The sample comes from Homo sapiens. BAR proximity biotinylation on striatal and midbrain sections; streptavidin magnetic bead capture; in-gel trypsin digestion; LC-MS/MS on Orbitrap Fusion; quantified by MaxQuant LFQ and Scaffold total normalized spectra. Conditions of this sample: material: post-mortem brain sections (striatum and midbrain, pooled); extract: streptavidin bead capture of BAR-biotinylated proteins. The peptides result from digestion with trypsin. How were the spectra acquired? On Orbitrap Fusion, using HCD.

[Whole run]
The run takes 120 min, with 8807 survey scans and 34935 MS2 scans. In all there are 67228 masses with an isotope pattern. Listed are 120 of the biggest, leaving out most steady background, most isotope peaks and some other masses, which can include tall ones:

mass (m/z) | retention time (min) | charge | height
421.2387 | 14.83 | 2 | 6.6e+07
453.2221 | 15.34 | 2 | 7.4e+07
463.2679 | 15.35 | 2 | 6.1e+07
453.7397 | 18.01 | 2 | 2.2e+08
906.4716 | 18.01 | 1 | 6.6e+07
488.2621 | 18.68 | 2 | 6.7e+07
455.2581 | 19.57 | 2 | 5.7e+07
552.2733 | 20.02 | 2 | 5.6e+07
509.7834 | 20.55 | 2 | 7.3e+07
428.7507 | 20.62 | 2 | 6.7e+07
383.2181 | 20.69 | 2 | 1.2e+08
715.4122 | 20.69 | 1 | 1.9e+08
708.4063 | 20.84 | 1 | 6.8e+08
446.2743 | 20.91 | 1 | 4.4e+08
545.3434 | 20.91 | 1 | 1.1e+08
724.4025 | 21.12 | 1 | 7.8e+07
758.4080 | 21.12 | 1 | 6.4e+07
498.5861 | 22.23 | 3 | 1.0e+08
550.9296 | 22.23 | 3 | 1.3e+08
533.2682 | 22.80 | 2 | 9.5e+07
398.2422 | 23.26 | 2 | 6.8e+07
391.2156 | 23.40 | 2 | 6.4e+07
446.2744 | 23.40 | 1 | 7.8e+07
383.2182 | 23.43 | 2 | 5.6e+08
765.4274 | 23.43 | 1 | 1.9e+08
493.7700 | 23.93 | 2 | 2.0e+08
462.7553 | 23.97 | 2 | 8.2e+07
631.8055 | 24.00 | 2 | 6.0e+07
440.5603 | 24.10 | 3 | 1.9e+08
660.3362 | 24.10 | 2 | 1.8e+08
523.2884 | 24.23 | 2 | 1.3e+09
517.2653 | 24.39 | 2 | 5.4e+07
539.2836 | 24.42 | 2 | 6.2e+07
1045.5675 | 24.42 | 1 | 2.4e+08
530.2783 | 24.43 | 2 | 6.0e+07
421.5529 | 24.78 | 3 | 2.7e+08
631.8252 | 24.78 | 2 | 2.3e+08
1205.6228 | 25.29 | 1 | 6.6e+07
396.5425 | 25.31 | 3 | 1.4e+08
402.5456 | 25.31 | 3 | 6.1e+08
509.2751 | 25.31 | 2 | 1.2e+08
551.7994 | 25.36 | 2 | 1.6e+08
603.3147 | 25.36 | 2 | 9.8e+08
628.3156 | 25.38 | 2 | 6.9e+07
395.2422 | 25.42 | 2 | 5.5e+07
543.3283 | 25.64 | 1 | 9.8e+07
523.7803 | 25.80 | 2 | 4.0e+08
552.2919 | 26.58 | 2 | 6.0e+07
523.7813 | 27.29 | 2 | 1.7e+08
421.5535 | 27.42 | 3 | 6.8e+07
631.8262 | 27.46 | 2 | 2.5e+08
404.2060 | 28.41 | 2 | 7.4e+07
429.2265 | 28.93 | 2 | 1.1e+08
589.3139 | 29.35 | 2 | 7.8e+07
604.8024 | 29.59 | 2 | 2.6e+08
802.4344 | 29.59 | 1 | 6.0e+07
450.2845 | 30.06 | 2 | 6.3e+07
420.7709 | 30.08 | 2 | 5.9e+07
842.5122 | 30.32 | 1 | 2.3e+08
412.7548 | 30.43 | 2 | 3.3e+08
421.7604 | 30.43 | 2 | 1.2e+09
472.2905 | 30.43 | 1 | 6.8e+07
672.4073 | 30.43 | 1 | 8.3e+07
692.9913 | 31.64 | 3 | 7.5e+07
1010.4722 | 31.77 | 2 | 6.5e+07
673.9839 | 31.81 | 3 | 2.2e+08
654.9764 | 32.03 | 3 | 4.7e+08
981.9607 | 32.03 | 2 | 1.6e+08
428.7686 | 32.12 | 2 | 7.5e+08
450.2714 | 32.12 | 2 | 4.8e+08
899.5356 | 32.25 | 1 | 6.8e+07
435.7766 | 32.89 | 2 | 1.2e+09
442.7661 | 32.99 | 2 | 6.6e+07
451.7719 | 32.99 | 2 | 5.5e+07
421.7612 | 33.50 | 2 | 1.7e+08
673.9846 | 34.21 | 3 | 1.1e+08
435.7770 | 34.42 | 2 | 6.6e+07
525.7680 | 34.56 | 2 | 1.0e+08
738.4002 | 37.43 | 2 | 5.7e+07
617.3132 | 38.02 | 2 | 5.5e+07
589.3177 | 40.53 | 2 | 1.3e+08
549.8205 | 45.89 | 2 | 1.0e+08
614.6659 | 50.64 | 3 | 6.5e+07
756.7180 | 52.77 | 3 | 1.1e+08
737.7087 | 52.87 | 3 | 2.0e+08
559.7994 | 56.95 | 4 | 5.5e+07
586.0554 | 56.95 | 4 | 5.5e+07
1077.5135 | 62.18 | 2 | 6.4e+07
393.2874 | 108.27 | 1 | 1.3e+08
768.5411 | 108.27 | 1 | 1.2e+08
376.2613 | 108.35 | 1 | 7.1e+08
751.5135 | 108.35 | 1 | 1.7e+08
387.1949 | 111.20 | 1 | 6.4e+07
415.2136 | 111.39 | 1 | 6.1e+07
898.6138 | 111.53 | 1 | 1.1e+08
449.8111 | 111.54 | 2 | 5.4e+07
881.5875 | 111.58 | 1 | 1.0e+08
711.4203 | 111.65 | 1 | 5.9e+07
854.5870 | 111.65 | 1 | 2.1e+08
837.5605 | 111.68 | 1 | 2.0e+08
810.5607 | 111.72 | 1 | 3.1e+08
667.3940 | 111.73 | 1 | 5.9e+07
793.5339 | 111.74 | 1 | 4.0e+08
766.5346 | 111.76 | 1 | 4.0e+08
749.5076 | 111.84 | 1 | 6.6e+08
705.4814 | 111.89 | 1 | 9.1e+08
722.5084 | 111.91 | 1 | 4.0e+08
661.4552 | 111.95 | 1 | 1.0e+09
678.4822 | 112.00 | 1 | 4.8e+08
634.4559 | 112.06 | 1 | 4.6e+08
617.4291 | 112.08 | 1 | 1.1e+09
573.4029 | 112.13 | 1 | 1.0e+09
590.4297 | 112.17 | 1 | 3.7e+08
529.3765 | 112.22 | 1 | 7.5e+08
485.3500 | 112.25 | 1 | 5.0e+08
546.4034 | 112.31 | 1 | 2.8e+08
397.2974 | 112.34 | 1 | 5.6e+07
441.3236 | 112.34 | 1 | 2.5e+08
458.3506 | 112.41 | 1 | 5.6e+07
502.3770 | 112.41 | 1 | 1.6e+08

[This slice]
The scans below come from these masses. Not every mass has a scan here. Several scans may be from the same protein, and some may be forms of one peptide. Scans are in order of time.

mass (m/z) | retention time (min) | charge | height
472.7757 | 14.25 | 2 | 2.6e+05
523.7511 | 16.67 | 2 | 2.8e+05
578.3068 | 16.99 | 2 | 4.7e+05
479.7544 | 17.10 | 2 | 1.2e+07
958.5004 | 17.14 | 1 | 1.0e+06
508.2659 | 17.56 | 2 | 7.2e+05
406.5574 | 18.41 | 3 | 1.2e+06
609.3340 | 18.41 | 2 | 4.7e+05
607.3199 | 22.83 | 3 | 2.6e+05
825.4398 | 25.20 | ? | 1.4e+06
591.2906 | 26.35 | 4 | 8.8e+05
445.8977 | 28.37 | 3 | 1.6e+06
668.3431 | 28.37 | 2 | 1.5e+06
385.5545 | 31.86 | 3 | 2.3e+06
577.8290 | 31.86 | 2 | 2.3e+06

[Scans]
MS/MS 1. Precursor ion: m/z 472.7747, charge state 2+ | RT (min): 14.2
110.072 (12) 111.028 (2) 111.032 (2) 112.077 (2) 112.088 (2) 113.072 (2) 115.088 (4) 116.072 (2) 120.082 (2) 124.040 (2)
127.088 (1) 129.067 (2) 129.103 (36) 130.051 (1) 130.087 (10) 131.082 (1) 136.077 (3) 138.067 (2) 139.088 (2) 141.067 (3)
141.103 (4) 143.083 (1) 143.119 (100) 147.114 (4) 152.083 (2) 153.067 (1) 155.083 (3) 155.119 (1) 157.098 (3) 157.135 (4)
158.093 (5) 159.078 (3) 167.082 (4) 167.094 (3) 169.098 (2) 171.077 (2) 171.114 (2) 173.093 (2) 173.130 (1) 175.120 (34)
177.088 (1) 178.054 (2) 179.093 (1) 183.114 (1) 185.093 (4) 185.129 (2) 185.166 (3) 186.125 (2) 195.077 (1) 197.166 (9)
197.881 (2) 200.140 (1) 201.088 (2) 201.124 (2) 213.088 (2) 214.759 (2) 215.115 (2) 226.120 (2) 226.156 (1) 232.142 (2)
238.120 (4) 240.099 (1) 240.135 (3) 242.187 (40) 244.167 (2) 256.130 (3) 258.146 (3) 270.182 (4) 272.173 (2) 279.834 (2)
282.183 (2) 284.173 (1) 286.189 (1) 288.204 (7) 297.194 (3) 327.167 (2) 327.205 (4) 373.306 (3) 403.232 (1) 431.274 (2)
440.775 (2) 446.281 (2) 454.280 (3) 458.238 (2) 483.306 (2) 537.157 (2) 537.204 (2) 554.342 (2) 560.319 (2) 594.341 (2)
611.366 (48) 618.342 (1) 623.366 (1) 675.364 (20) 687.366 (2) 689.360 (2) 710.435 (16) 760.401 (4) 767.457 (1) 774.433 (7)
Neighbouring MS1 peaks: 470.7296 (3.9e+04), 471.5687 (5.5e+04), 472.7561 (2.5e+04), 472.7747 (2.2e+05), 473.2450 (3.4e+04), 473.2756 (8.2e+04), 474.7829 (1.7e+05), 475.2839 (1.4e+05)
Ion assignments: y1 (175.120) | y5 (618.342) | y6 (675.364) | y7 (774.433) | b1 (171.114) | b2 (270.182) | b3 (327.205) | y1-NH3 (158.093) | y2-NH3 (286.189) | y4-NH3 (454.280) | y5-CH4SO (554.342) | y6-CH4SO (611.366) | y7-CH4SO (710.435) | a1 (143.119) | a2 (242.187) | prec-CH4SO++ (440.775) | int. VG-CO (129.103) | int. PA-CO (141.103) | int. VG (157.098) | int. PA (169.098) | int. AK (200.140) | int. PAK (297.194) | R-NH3 immonium (112.088)
Possible identities:
1) (+57.02)-LVGM(+15.99)PAKR (fairly high)
From: Stress-70 protein, mitochondrial (HSPA9, P38646)

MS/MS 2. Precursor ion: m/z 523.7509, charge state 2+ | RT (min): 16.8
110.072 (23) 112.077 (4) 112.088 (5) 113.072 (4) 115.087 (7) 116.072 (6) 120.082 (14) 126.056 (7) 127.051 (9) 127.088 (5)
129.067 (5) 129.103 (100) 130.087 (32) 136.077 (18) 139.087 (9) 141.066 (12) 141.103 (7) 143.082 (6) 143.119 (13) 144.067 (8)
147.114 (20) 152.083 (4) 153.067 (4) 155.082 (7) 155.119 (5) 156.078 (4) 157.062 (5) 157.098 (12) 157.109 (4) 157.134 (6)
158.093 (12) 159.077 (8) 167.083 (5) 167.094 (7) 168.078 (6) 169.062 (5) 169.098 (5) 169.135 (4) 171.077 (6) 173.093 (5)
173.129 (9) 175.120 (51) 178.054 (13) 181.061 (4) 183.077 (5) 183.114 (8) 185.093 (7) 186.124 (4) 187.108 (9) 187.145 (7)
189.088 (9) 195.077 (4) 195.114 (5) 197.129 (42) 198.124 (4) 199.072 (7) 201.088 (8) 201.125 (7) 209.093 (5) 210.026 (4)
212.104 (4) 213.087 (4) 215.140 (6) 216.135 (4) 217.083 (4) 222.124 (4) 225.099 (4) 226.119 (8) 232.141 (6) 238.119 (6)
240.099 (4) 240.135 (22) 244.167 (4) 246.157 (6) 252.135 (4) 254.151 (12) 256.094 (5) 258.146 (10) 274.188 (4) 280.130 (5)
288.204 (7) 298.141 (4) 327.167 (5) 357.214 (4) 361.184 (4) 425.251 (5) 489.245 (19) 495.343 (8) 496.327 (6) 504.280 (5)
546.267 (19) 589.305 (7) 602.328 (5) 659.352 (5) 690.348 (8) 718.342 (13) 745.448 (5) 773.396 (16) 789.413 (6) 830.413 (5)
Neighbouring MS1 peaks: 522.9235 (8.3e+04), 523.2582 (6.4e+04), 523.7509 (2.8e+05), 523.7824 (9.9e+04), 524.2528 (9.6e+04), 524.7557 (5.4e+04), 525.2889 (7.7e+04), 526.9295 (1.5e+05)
Ion assignments: y1 (175.120) | y2 (361.184) | y3 (489.245) | y4 (546.267) | y5 (659.352) | y6 (773.396) | y7 (830.413) | b2 (217.083) | y1-H2O (157.109) | y1-NH3 (158.093) | b2-H2O (199.072) | b3-H2O (256.094) | a2 (189.088) | R-NH3 immonium (112.088)
Possible identities:
1) DTGNIGQE(+57.02)R (medium)
From: Spectrin beta chain, non-erythrocytic 1 (SPTBN1, Q01082), if the peptide is right

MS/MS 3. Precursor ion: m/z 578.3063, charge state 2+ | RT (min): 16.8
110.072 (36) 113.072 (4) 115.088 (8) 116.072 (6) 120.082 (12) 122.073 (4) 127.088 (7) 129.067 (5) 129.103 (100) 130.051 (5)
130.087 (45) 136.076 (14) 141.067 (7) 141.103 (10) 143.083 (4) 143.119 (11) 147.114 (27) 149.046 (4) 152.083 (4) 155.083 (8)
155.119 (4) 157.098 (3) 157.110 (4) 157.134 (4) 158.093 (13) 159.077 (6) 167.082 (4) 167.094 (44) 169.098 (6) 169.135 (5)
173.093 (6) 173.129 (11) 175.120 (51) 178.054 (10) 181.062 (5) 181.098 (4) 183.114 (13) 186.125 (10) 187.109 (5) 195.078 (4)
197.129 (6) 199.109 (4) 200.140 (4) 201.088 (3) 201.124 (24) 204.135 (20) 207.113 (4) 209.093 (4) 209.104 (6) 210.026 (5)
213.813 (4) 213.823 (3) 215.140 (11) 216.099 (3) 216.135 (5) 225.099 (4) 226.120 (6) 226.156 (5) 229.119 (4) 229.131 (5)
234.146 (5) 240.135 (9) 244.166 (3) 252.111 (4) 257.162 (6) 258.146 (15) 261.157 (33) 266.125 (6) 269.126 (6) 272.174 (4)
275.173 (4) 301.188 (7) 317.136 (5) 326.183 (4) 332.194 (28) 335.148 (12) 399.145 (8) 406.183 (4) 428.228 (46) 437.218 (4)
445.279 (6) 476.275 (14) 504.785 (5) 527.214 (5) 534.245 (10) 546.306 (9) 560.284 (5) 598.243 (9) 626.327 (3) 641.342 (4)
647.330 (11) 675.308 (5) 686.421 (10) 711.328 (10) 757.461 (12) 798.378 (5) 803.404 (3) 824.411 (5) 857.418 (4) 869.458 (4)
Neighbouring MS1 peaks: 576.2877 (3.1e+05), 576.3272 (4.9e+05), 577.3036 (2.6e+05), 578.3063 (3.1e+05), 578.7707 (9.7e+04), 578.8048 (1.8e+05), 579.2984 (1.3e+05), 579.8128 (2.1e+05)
Ion assignments: y1 (147.114) | y2 (204.135) | y3 (261.157) | y4 (332.194) | y5 (445.279) | y8 (686.421) | y9 (757.461) | y10++ (476.275) | y11++ (504.785) | b3 (399.145) | b6 (598.243) | b7 (711.328) | b8 (824.411) | y1-H2O (129.103) | y1-NH3 (130.087) | y2-H2O (186.125) | y2-NH3 (187.109) | b2-CH4SO (141.067) | b3-CH4SO (335.148) | b4-CH4SO (406.183) | b6-CH4SO (534.245) | b7-CH4SO (647.330) | prec-CH4SO++ (546.306) | H immonium (110.072)
Possible identities:
1) M(+15.99)GH(+57.02)AGAIIAGGK (medium)
From: Succinate--CoA ligase [ADP/GDP-forming] subunit alpha, mitochondrial (SUCLG1, P53597), if the peptide is right

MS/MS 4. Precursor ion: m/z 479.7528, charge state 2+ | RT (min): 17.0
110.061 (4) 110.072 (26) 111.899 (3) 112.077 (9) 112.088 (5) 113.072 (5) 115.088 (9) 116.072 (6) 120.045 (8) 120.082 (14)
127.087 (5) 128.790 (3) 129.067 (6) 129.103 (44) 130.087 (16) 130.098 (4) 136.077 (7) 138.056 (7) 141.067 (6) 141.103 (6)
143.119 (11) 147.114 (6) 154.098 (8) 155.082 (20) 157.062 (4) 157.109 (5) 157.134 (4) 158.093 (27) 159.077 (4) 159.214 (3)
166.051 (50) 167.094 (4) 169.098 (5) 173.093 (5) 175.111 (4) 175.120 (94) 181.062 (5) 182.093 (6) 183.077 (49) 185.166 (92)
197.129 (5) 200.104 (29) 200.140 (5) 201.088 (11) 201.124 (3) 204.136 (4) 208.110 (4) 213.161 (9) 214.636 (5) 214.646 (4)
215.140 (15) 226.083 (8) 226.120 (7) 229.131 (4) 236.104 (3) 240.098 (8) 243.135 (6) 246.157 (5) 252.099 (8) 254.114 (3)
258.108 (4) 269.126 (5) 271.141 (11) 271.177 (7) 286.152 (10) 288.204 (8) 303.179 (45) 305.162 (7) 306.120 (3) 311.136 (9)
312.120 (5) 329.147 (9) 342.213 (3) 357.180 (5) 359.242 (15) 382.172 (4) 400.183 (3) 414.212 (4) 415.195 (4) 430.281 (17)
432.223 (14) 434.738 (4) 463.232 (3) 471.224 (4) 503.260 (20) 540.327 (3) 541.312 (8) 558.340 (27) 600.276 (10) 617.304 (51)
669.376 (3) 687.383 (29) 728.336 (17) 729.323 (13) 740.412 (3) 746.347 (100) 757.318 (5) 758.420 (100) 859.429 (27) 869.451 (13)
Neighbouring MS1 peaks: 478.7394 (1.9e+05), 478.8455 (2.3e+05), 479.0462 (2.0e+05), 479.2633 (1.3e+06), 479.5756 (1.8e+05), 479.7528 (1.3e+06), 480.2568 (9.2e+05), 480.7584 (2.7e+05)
Ion assignments: y1 (175.120) | y2 (246.157) | y3 (303.179) | y4 (432.223) | y5 (503.260) | y6 (617.304) | y7 (746.347) | y8 (859.429) | b2 (213.161) | y1-H2O (157.109) | y1-NH3 (158.093) | y2-NH3 (229.131) | y3-NH3 (286.152) | y4-H2O (414.212) | y4-NH3 (415.195) | y6-NH3 (600.276) | y7-H2O (728.336) | y7-NH3 (729.323) | a2 (185.166) | int. AEG-H2O (240.098) | int. AEG (258.108) | int. AEGA (329.147) | int. LEN (357.180) | R-NH3 immonium (112.088)
Possible identities:
1) VLENAEGAR (high)
From: Stress-70 protein, mitochondrial (HSPA9, P38646)
Likely co-fragmented peptide: AQAEQAALR [z=2] - b2 (200.104) | b3 (271.141) | y2 (288.204) | y3 (359.242) | b4 (400.183) | y4 (430.281) | y5 (558.340) | y6 (687.383) | y7 (758.420)

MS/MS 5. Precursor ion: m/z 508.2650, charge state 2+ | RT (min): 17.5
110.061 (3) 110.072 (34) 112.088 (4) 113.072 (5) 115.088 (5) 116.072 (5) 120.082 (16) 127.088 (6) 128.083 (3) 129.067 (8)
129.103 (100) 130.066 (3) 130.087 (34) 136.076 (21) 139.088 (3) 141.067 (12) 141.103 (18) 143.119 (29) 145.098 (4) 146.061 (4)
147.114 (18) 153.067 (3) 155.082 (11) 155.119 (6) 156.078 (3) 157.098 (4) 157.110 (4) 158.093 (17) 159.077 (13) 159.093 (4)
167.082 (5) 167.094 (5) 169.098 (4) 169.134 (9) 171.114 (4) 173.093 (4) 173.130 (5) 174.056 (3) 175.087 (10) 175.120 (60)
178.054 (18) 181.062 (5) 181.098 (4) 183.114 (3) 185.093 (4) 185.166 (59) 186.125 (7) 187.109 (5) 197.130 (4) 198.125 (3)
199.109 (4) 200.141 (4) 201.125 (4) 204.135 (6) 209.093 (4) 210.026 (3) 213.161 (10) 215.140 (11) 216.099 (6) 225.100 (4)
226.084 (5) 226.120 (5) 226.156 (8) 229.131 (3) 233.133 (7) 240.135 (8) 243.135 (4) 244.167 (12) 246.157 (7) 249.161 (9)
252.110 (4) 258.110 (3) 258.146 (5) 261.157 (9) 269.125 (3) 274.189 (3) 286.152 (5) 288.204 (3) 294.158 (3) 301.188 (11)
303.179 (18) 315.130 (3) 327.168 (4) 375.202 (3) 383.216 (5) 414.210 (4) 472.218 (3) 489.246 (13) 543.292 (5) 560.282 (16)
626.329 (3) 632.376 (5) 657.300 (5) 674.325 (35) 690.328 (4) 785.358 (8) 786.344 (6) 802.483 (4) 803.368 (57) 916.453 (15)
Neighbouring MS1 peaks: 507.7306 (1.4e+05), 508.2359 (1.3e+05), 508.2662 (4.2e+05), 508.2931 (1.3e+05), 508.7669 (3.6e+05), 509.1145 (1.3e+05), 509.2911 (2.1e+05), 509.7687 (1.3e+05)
Compared with scan 4, the neutral mass is about 57.02 Da heavier. Recurring here: that scan's b2, y1, y2 and y3. Moved by the same mass: that scan's y4 to 489.246, y5 to 560.282, y6 to 674.325, y7 to 803.368, y8 to 916.453.
Ion assignments: y1 (175.120) | y2 (246.157) | y3 (303.179) | y4 (489.246) | y5 (560.282) | y6 (674.325) | y7 (803.368) | y8 (916.453) | b2 (213.161) | y1-H2O (157.110) | y1-NH3 (158.093) | y2-NH3 (229.131) | y3-NH3 (286.152) | y4-NH3 (472.218) | y6-NH3 (657.300) | y7-H2O (785.358) | y7-NH3 (786.344) | a2 (185.166) | int. ENA (315.130) | R-NH3 immonium (112.088)
Possible identities:
1) VLENAE(+57.02)GAR (fairly high)
From: Stress-70 protein, mitochondrial (HSPA9, P38646)

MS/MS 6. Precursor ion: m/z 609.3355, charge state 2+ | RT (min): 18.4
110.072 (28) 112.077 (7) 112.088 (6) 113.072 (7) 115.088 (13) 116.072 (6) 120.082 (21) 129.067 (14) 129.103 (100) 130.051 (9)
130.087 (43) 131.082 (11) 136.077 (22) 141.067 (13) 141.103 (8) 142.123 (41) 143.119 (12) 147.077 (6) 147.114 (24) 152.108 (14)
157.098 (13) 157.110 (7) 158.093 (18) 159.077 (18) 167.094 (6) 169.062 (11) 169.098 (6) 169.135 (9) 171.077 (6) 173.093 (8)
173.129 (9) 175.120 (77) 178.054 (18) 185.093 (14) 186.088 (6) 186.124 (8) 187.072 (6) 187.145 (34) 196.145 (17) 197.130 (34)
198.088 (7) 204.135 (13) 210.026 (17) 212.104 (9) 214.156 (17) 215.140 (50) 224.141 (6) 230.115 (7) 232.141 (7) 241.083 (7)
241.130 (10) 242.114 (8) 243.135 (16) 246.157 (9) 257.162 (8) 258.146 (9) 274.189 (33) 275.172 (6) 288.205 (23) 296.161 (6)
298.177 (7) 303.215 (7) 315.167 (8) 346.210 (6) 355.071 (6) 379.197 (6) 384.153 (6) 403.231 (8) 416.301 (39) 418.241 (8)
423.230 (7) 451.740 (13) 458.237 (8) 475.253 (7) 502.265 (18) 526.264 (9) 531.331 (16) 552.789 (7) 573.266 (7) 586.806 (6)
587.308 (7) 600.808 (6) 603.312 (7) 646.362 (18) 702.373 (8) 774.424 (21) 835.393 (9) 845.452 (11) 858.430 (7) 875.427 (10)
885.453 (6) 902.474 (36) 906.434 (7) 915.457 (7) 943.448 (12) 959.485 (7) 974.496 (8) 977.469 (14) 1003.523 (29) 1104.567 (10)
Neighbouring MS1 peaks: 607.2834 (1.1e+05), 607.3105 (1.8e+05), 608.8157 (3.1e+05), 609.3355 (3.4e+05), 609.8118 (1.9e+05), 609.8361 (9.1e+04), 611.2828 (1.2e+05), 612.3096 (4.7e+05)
Ion assignments: y1 (147.114) | y2 (303.215) | y3 (416.301) | y4 (531.331) | y5 (646.362) | y7 (845.452) | y7++ (423.230) | y8 (902.474) | y8++ (451.740) | y9 (1003.523) | y9++ (502.265) | y10 (1104.567) | y10++ (552.789) | b2 (215.140) | y1-H2O (129.103) | y1-NH3 (130.087) | y5-NH3++ (315.167) | y6-NH3++ (379.197) | y8-NH3 (885.453) | b2-H2O (197.130) | b3-H2O (298.177) | a2 (187.145) | int. TGA-H2O (212.104) | int. TGA (230.115) | R-NH3 immonium (112.088)
Possible identities:
1) ITTGAQDDLRK (fairly high)
From: Mitochondrial inner membrane m-AAA protease component AFG3L2 (AFG3L2, Q9Y4W6)

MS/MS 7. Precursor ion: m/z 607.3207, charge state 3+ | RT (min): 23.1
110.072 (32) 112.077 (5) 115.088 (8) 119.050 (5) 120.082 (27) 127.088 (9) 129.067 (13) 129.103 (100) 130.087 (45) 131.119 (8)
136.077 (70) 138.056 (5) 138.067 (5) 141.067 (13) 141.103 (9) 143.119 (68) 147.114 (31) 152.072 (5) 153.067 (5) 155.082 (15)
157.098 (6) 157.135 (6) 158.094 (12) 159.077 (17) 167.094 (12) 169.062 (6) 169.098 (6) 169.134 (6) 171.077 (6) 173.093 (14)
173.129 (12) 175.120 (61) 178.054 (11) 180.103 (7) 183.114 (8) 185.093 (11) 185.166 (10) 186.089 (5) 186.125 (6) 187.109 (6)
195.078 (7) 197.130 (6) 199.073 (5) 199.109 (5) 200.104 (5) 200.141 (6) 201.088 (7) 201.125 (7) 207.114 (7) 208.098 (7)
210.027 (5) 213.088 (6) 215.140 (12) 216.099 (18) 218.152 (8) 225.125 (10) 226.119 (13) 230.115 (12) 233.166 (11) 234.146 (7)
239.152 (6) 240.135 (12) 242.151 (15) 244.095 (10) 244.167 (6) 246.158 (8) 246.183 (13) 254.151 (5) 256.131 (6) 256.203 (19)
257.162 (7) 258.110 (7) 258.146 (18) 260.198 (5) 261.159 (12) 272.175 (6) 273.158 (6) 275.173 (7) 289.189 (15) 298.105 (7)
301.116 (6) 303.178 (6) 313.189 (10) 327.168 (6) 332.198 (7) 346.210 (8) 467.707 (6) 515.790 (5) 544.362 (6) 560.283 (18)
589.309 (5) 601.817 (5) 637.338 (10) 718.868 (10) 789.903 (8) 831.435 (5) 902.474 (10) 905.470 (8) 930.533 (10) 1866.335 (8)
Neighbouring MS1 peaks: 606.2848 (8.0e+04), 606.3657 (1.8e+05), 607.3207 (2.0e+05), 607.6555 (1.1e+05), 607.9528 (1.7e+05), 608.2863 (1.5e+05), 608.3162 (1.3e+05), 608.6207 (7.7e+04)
Ion assignments: y1 (175.120) | y4 (544.362) | y6 (831.435) | y7 (902.474) | y8++ (515.790) | y10++ (601.817) | y11++ (637.338) | y12++ (718.868) | y14++ (789.903) | b2 (242.151) | b3 (313.189) | y1-NH3 (158.094) | b2-NH3 (225.125) | Y immonium (136.077)
Possible identities:
1) LQAAYAGDKAD(+57.02)DIQKR (very low)
2) LQAAYAGDKADD(+57.02)IQKR (very low)
From: Spectrin beta chain, non-erythrocytic 1 (SPTBN1, Q01082), if the peptide is right

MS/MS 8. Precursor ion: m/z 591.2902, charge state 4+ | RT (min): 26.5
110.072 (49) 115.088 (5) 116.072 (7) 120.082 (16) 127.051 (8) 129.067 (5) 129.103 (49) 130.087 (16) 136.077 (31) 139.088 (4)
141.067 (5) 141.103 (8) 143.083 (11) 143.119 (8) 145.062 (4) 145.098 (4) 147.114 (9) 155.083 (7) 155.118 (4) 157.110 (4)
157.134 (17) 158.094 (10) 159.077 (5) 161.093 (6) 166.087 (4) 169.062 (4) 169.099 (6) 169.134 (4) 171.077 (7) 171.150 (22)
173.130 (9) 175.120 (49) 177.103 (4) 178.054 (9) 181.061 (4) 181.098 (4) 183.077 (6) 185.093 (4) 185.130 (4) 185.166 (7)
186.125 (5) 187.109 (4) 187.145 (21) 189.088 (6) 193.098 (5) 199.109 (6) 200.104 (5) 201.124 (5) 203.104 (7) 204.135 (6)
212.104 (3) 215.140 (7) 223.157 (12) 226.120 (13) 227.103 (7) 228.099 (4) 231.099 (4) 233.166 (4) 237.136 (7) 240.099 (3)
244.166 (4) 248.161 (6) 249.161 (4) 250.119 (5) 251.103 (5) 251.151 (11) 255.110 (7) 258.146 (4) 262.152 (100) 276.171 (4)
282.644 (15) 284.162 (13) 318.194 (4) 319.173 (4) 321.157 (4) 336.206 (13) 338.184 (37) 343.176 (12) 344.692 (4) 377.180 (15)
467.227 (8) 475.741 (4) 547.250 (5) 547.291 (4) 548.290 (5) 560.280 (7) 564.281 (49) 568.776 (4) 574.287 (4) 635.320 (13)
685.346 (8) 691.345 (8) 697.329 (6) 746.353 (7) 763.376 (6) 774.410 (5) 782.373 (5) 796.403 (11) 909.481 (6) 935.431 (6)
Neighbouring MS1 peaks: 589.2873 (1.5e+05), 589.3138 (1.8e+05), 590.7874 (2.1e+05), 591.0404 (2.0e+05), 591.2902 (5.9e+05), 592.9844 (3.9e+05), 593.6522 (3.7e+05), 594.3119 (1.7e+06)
Ion assignments: y1 (175.120) | y2 (338.184) | y3 (467.227) | y4 (564.281) | y4++ (282.644) | y5 (635.320) | y6 (763.376) | y8 (935.431) | b3 (336.206) | y1-H2O (157.110) | y1-NH3 (158.094) | y2-NH3 (321.157) | y4-NH3 (547.250) | y6-NH3 (746.353) | b3-H2O (318.194) | a2 (171.150) | int. LYRN(+0.98) (548.290) | H immonium (110.072) | Y immonium (136.077)
Possible identities:
1) VVHLYRN(+0.98)GKDQDGDQAPEYR selected as M+1 (fairly high)
From: Myelin-oligodendrocyte glycoprotein (MOG, Q16653)

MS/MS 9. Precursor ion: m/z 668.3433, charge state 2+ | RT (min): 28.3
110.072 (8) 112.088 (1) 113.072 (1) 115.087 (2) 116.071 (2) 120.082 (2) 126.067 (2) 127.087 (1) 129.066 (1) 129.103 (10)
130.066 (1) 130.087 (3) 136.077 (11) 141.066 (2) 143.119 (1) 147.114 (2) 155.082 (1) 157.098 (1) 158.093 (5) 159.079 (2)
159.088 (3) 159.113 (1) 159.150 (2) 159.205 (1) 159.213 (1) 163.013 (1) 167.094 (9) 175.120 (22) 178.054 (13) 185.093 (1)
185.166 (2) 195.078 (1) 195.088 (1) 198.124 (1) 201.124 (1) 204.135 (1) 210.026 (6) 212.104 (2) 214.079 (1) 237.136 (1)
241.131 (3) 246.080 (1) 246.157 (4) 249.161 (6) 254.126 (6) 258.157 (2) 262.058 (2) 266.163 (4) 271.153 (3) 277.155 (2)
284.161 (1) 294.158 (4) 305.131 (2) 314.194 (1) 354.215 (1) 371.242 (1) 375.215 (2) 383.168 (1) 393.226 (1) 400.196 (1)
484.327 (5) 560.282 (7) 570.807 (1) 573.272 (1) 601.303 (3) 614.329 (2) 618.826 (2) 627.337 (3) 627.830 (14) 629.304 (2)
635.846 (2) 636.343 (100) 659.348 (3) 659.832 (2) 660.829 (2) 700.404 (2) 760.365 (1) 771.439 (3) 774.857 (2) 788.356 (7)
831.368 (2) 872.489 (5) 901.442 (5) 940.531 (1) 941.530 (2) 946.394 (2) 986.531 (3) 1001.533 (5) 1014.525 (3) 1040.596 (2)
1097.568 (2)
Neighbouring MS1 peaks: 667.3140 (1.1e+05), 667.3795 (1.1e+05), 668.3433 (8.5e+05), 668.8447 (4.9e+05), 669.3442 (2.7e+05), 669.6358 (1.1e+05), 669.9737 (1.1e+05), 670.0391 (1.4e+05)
Ion assignments: y1 (175.120) | b2 (271.153) | b3 (400.196) | b7 (788.356) | b8 (901.442) | b9 (1014.525) | y1-NH3 (158.093) | y2-CH4SO (258.157) | y2-NH3 (305.131) | y3-CH4SO (371.242) | y4-CH4SO (484.327) | y6-CH4SO (700.404) | y7-CH4SO (771.439) | y8-CH4SO (872.489) | y9-CH4SO (1001.533) | b2-NH3 (254.126) | b3-NH3 (383.168) | b10-CH4SO (1097.568) | a7 (760.365) | a9 (986.531) | prec-CH4SO++ (636.343) | prec-NH3++ (659.832) | R-NH3 immonium (112.088)
Possible identities:
1) NRETASELLM(+15.99)R (high)
From: Spectrin beta chain, non-erythrocytic 1 (SPTBN1, Q01082)

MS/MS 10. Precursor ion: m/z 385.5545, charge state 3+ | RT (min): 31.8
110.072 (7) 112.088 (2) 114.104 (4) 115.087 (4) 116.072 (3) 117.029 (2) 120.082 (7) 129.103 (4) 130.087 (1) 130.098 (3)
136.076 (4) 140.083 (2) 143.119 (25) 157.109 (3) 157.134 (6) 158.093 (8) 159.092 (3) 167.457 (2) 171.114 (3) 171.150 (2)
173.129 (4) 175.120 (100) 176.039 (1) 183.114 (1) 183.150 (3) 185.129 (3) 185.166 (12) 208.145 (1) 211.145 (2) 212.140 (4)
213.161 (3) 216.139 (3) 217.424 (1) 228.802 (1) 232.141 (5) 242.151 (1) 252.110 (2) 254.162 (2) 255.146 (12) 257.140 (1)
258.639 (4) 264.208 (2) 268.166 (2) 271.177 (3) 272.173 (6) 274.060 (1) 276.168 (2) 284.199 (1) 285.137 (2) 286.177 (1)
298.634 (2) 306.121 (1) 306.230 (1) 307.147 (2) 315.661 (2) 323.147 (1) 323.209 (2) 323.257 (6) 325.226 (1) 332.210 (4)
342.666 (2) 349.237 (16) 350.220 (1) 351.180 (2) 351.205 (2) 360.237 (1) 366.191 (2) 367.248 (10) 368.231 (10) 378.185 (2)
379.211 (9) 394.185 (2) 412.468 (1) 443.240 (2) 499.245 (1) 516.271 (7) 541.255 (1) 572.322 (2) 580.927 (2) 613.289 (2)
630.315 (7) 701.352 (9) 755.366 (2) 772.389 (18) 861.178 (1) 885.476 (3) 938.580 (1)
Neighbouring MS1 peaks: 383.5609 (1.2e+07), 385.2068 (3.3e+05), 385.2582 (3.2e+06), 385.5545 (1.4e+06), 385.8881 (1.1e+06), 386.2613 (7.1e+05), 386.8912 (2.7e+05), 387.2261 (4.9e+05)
Ion assignments: y1 (175.120) | y2 (232.141) | y3 (379.211) | y4 (516.271) | y4++ (258.639) | y5 (630.315) | y5++ (315.661) | y6 (701.352) | y6++ (351.180) | y7 (772.389) | y8 (885.476) | y8++ (443.240) | b2 (171.114) | y1-H2O (157.109) | y1-NH3 (158.093) | y4-NH3 (499.245) | y5-NH3 (613.289) | y5-NH3++ (307.147) | y6-NH3++ (342.666) | y7-NH3 (755.366) | y7-NH3++ (378.185) | a2 (143.119) | int. LA-CO (157.134) | int. LA (185.129) | int. VL-CO (185.166) | int. VL (213.161) | int. NH (252.110) | int. HF-CO (257.140) | int. VLA (284.199) | int. HF (285.137) | int. ANH (323.147) | int. AANH (394.185) | H immonium (110.072) | R-NH3 immonium (112.088) | F immonium (120.082)
Possible identities:
1) AVVLAANHFGR (high)
From: NAD(P) transhydrogenase, mitochondrial (NNT, Q13423)

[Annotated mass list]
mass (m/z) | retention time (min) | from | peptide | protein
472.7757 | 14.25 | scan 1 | (+57.02)-LVGM(+15.99)PAKR | HSPA9
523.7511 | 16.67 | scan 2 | DTGNIGQE(+57.02)R (uncertain) | SPTBN1, if the peptide is right
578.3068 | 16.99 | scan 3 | M(+15.99)GH(+57.02)AGAIIAGGK (uncertain) | SUCLG1, if the peptide is right
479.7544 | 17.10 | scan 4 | VLENAEGAR | HSPA9
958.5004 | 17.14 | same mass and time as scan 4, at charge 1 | VLENAEGAR | HSPA9
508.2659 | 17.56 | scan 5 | VLENAE(+57.02)GAR | HSPA9
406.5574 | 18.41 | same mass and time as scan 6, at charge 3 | ITTGAQDDLRK | AFG3L2
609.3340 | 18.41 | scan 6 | ITTGAQDDLRK | AFG3L2
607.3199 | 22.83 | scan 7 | LQAAYAGDKAD(+57.02)DIQKR (only a guess) | SPTBN1, if the peptide is right
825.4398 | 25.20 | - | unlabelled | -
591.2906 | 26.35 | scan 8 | VVHLYRN(+0.98)GKDQDGDQAPEYR selected as M+1 | MOG
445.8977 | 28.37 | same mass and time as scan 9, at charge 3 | NRETASELLM(+15.99)R | SPTBN1
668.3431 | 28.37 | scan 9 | NRETASELLM(+15.99)R | SPTBN1
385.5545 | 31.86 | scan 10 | AVVLAANHFGR | NNT
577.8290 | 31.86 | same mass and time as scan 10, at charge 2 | AVVLAANHFGR | NNT

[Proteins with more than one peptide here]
- Scans 1, 4 and 5: 2 peptides of Stress-70 protein, mitochondrial (HSPA9, P38646). These scans cover residues 77-85 and 100-107 of its 679 residues.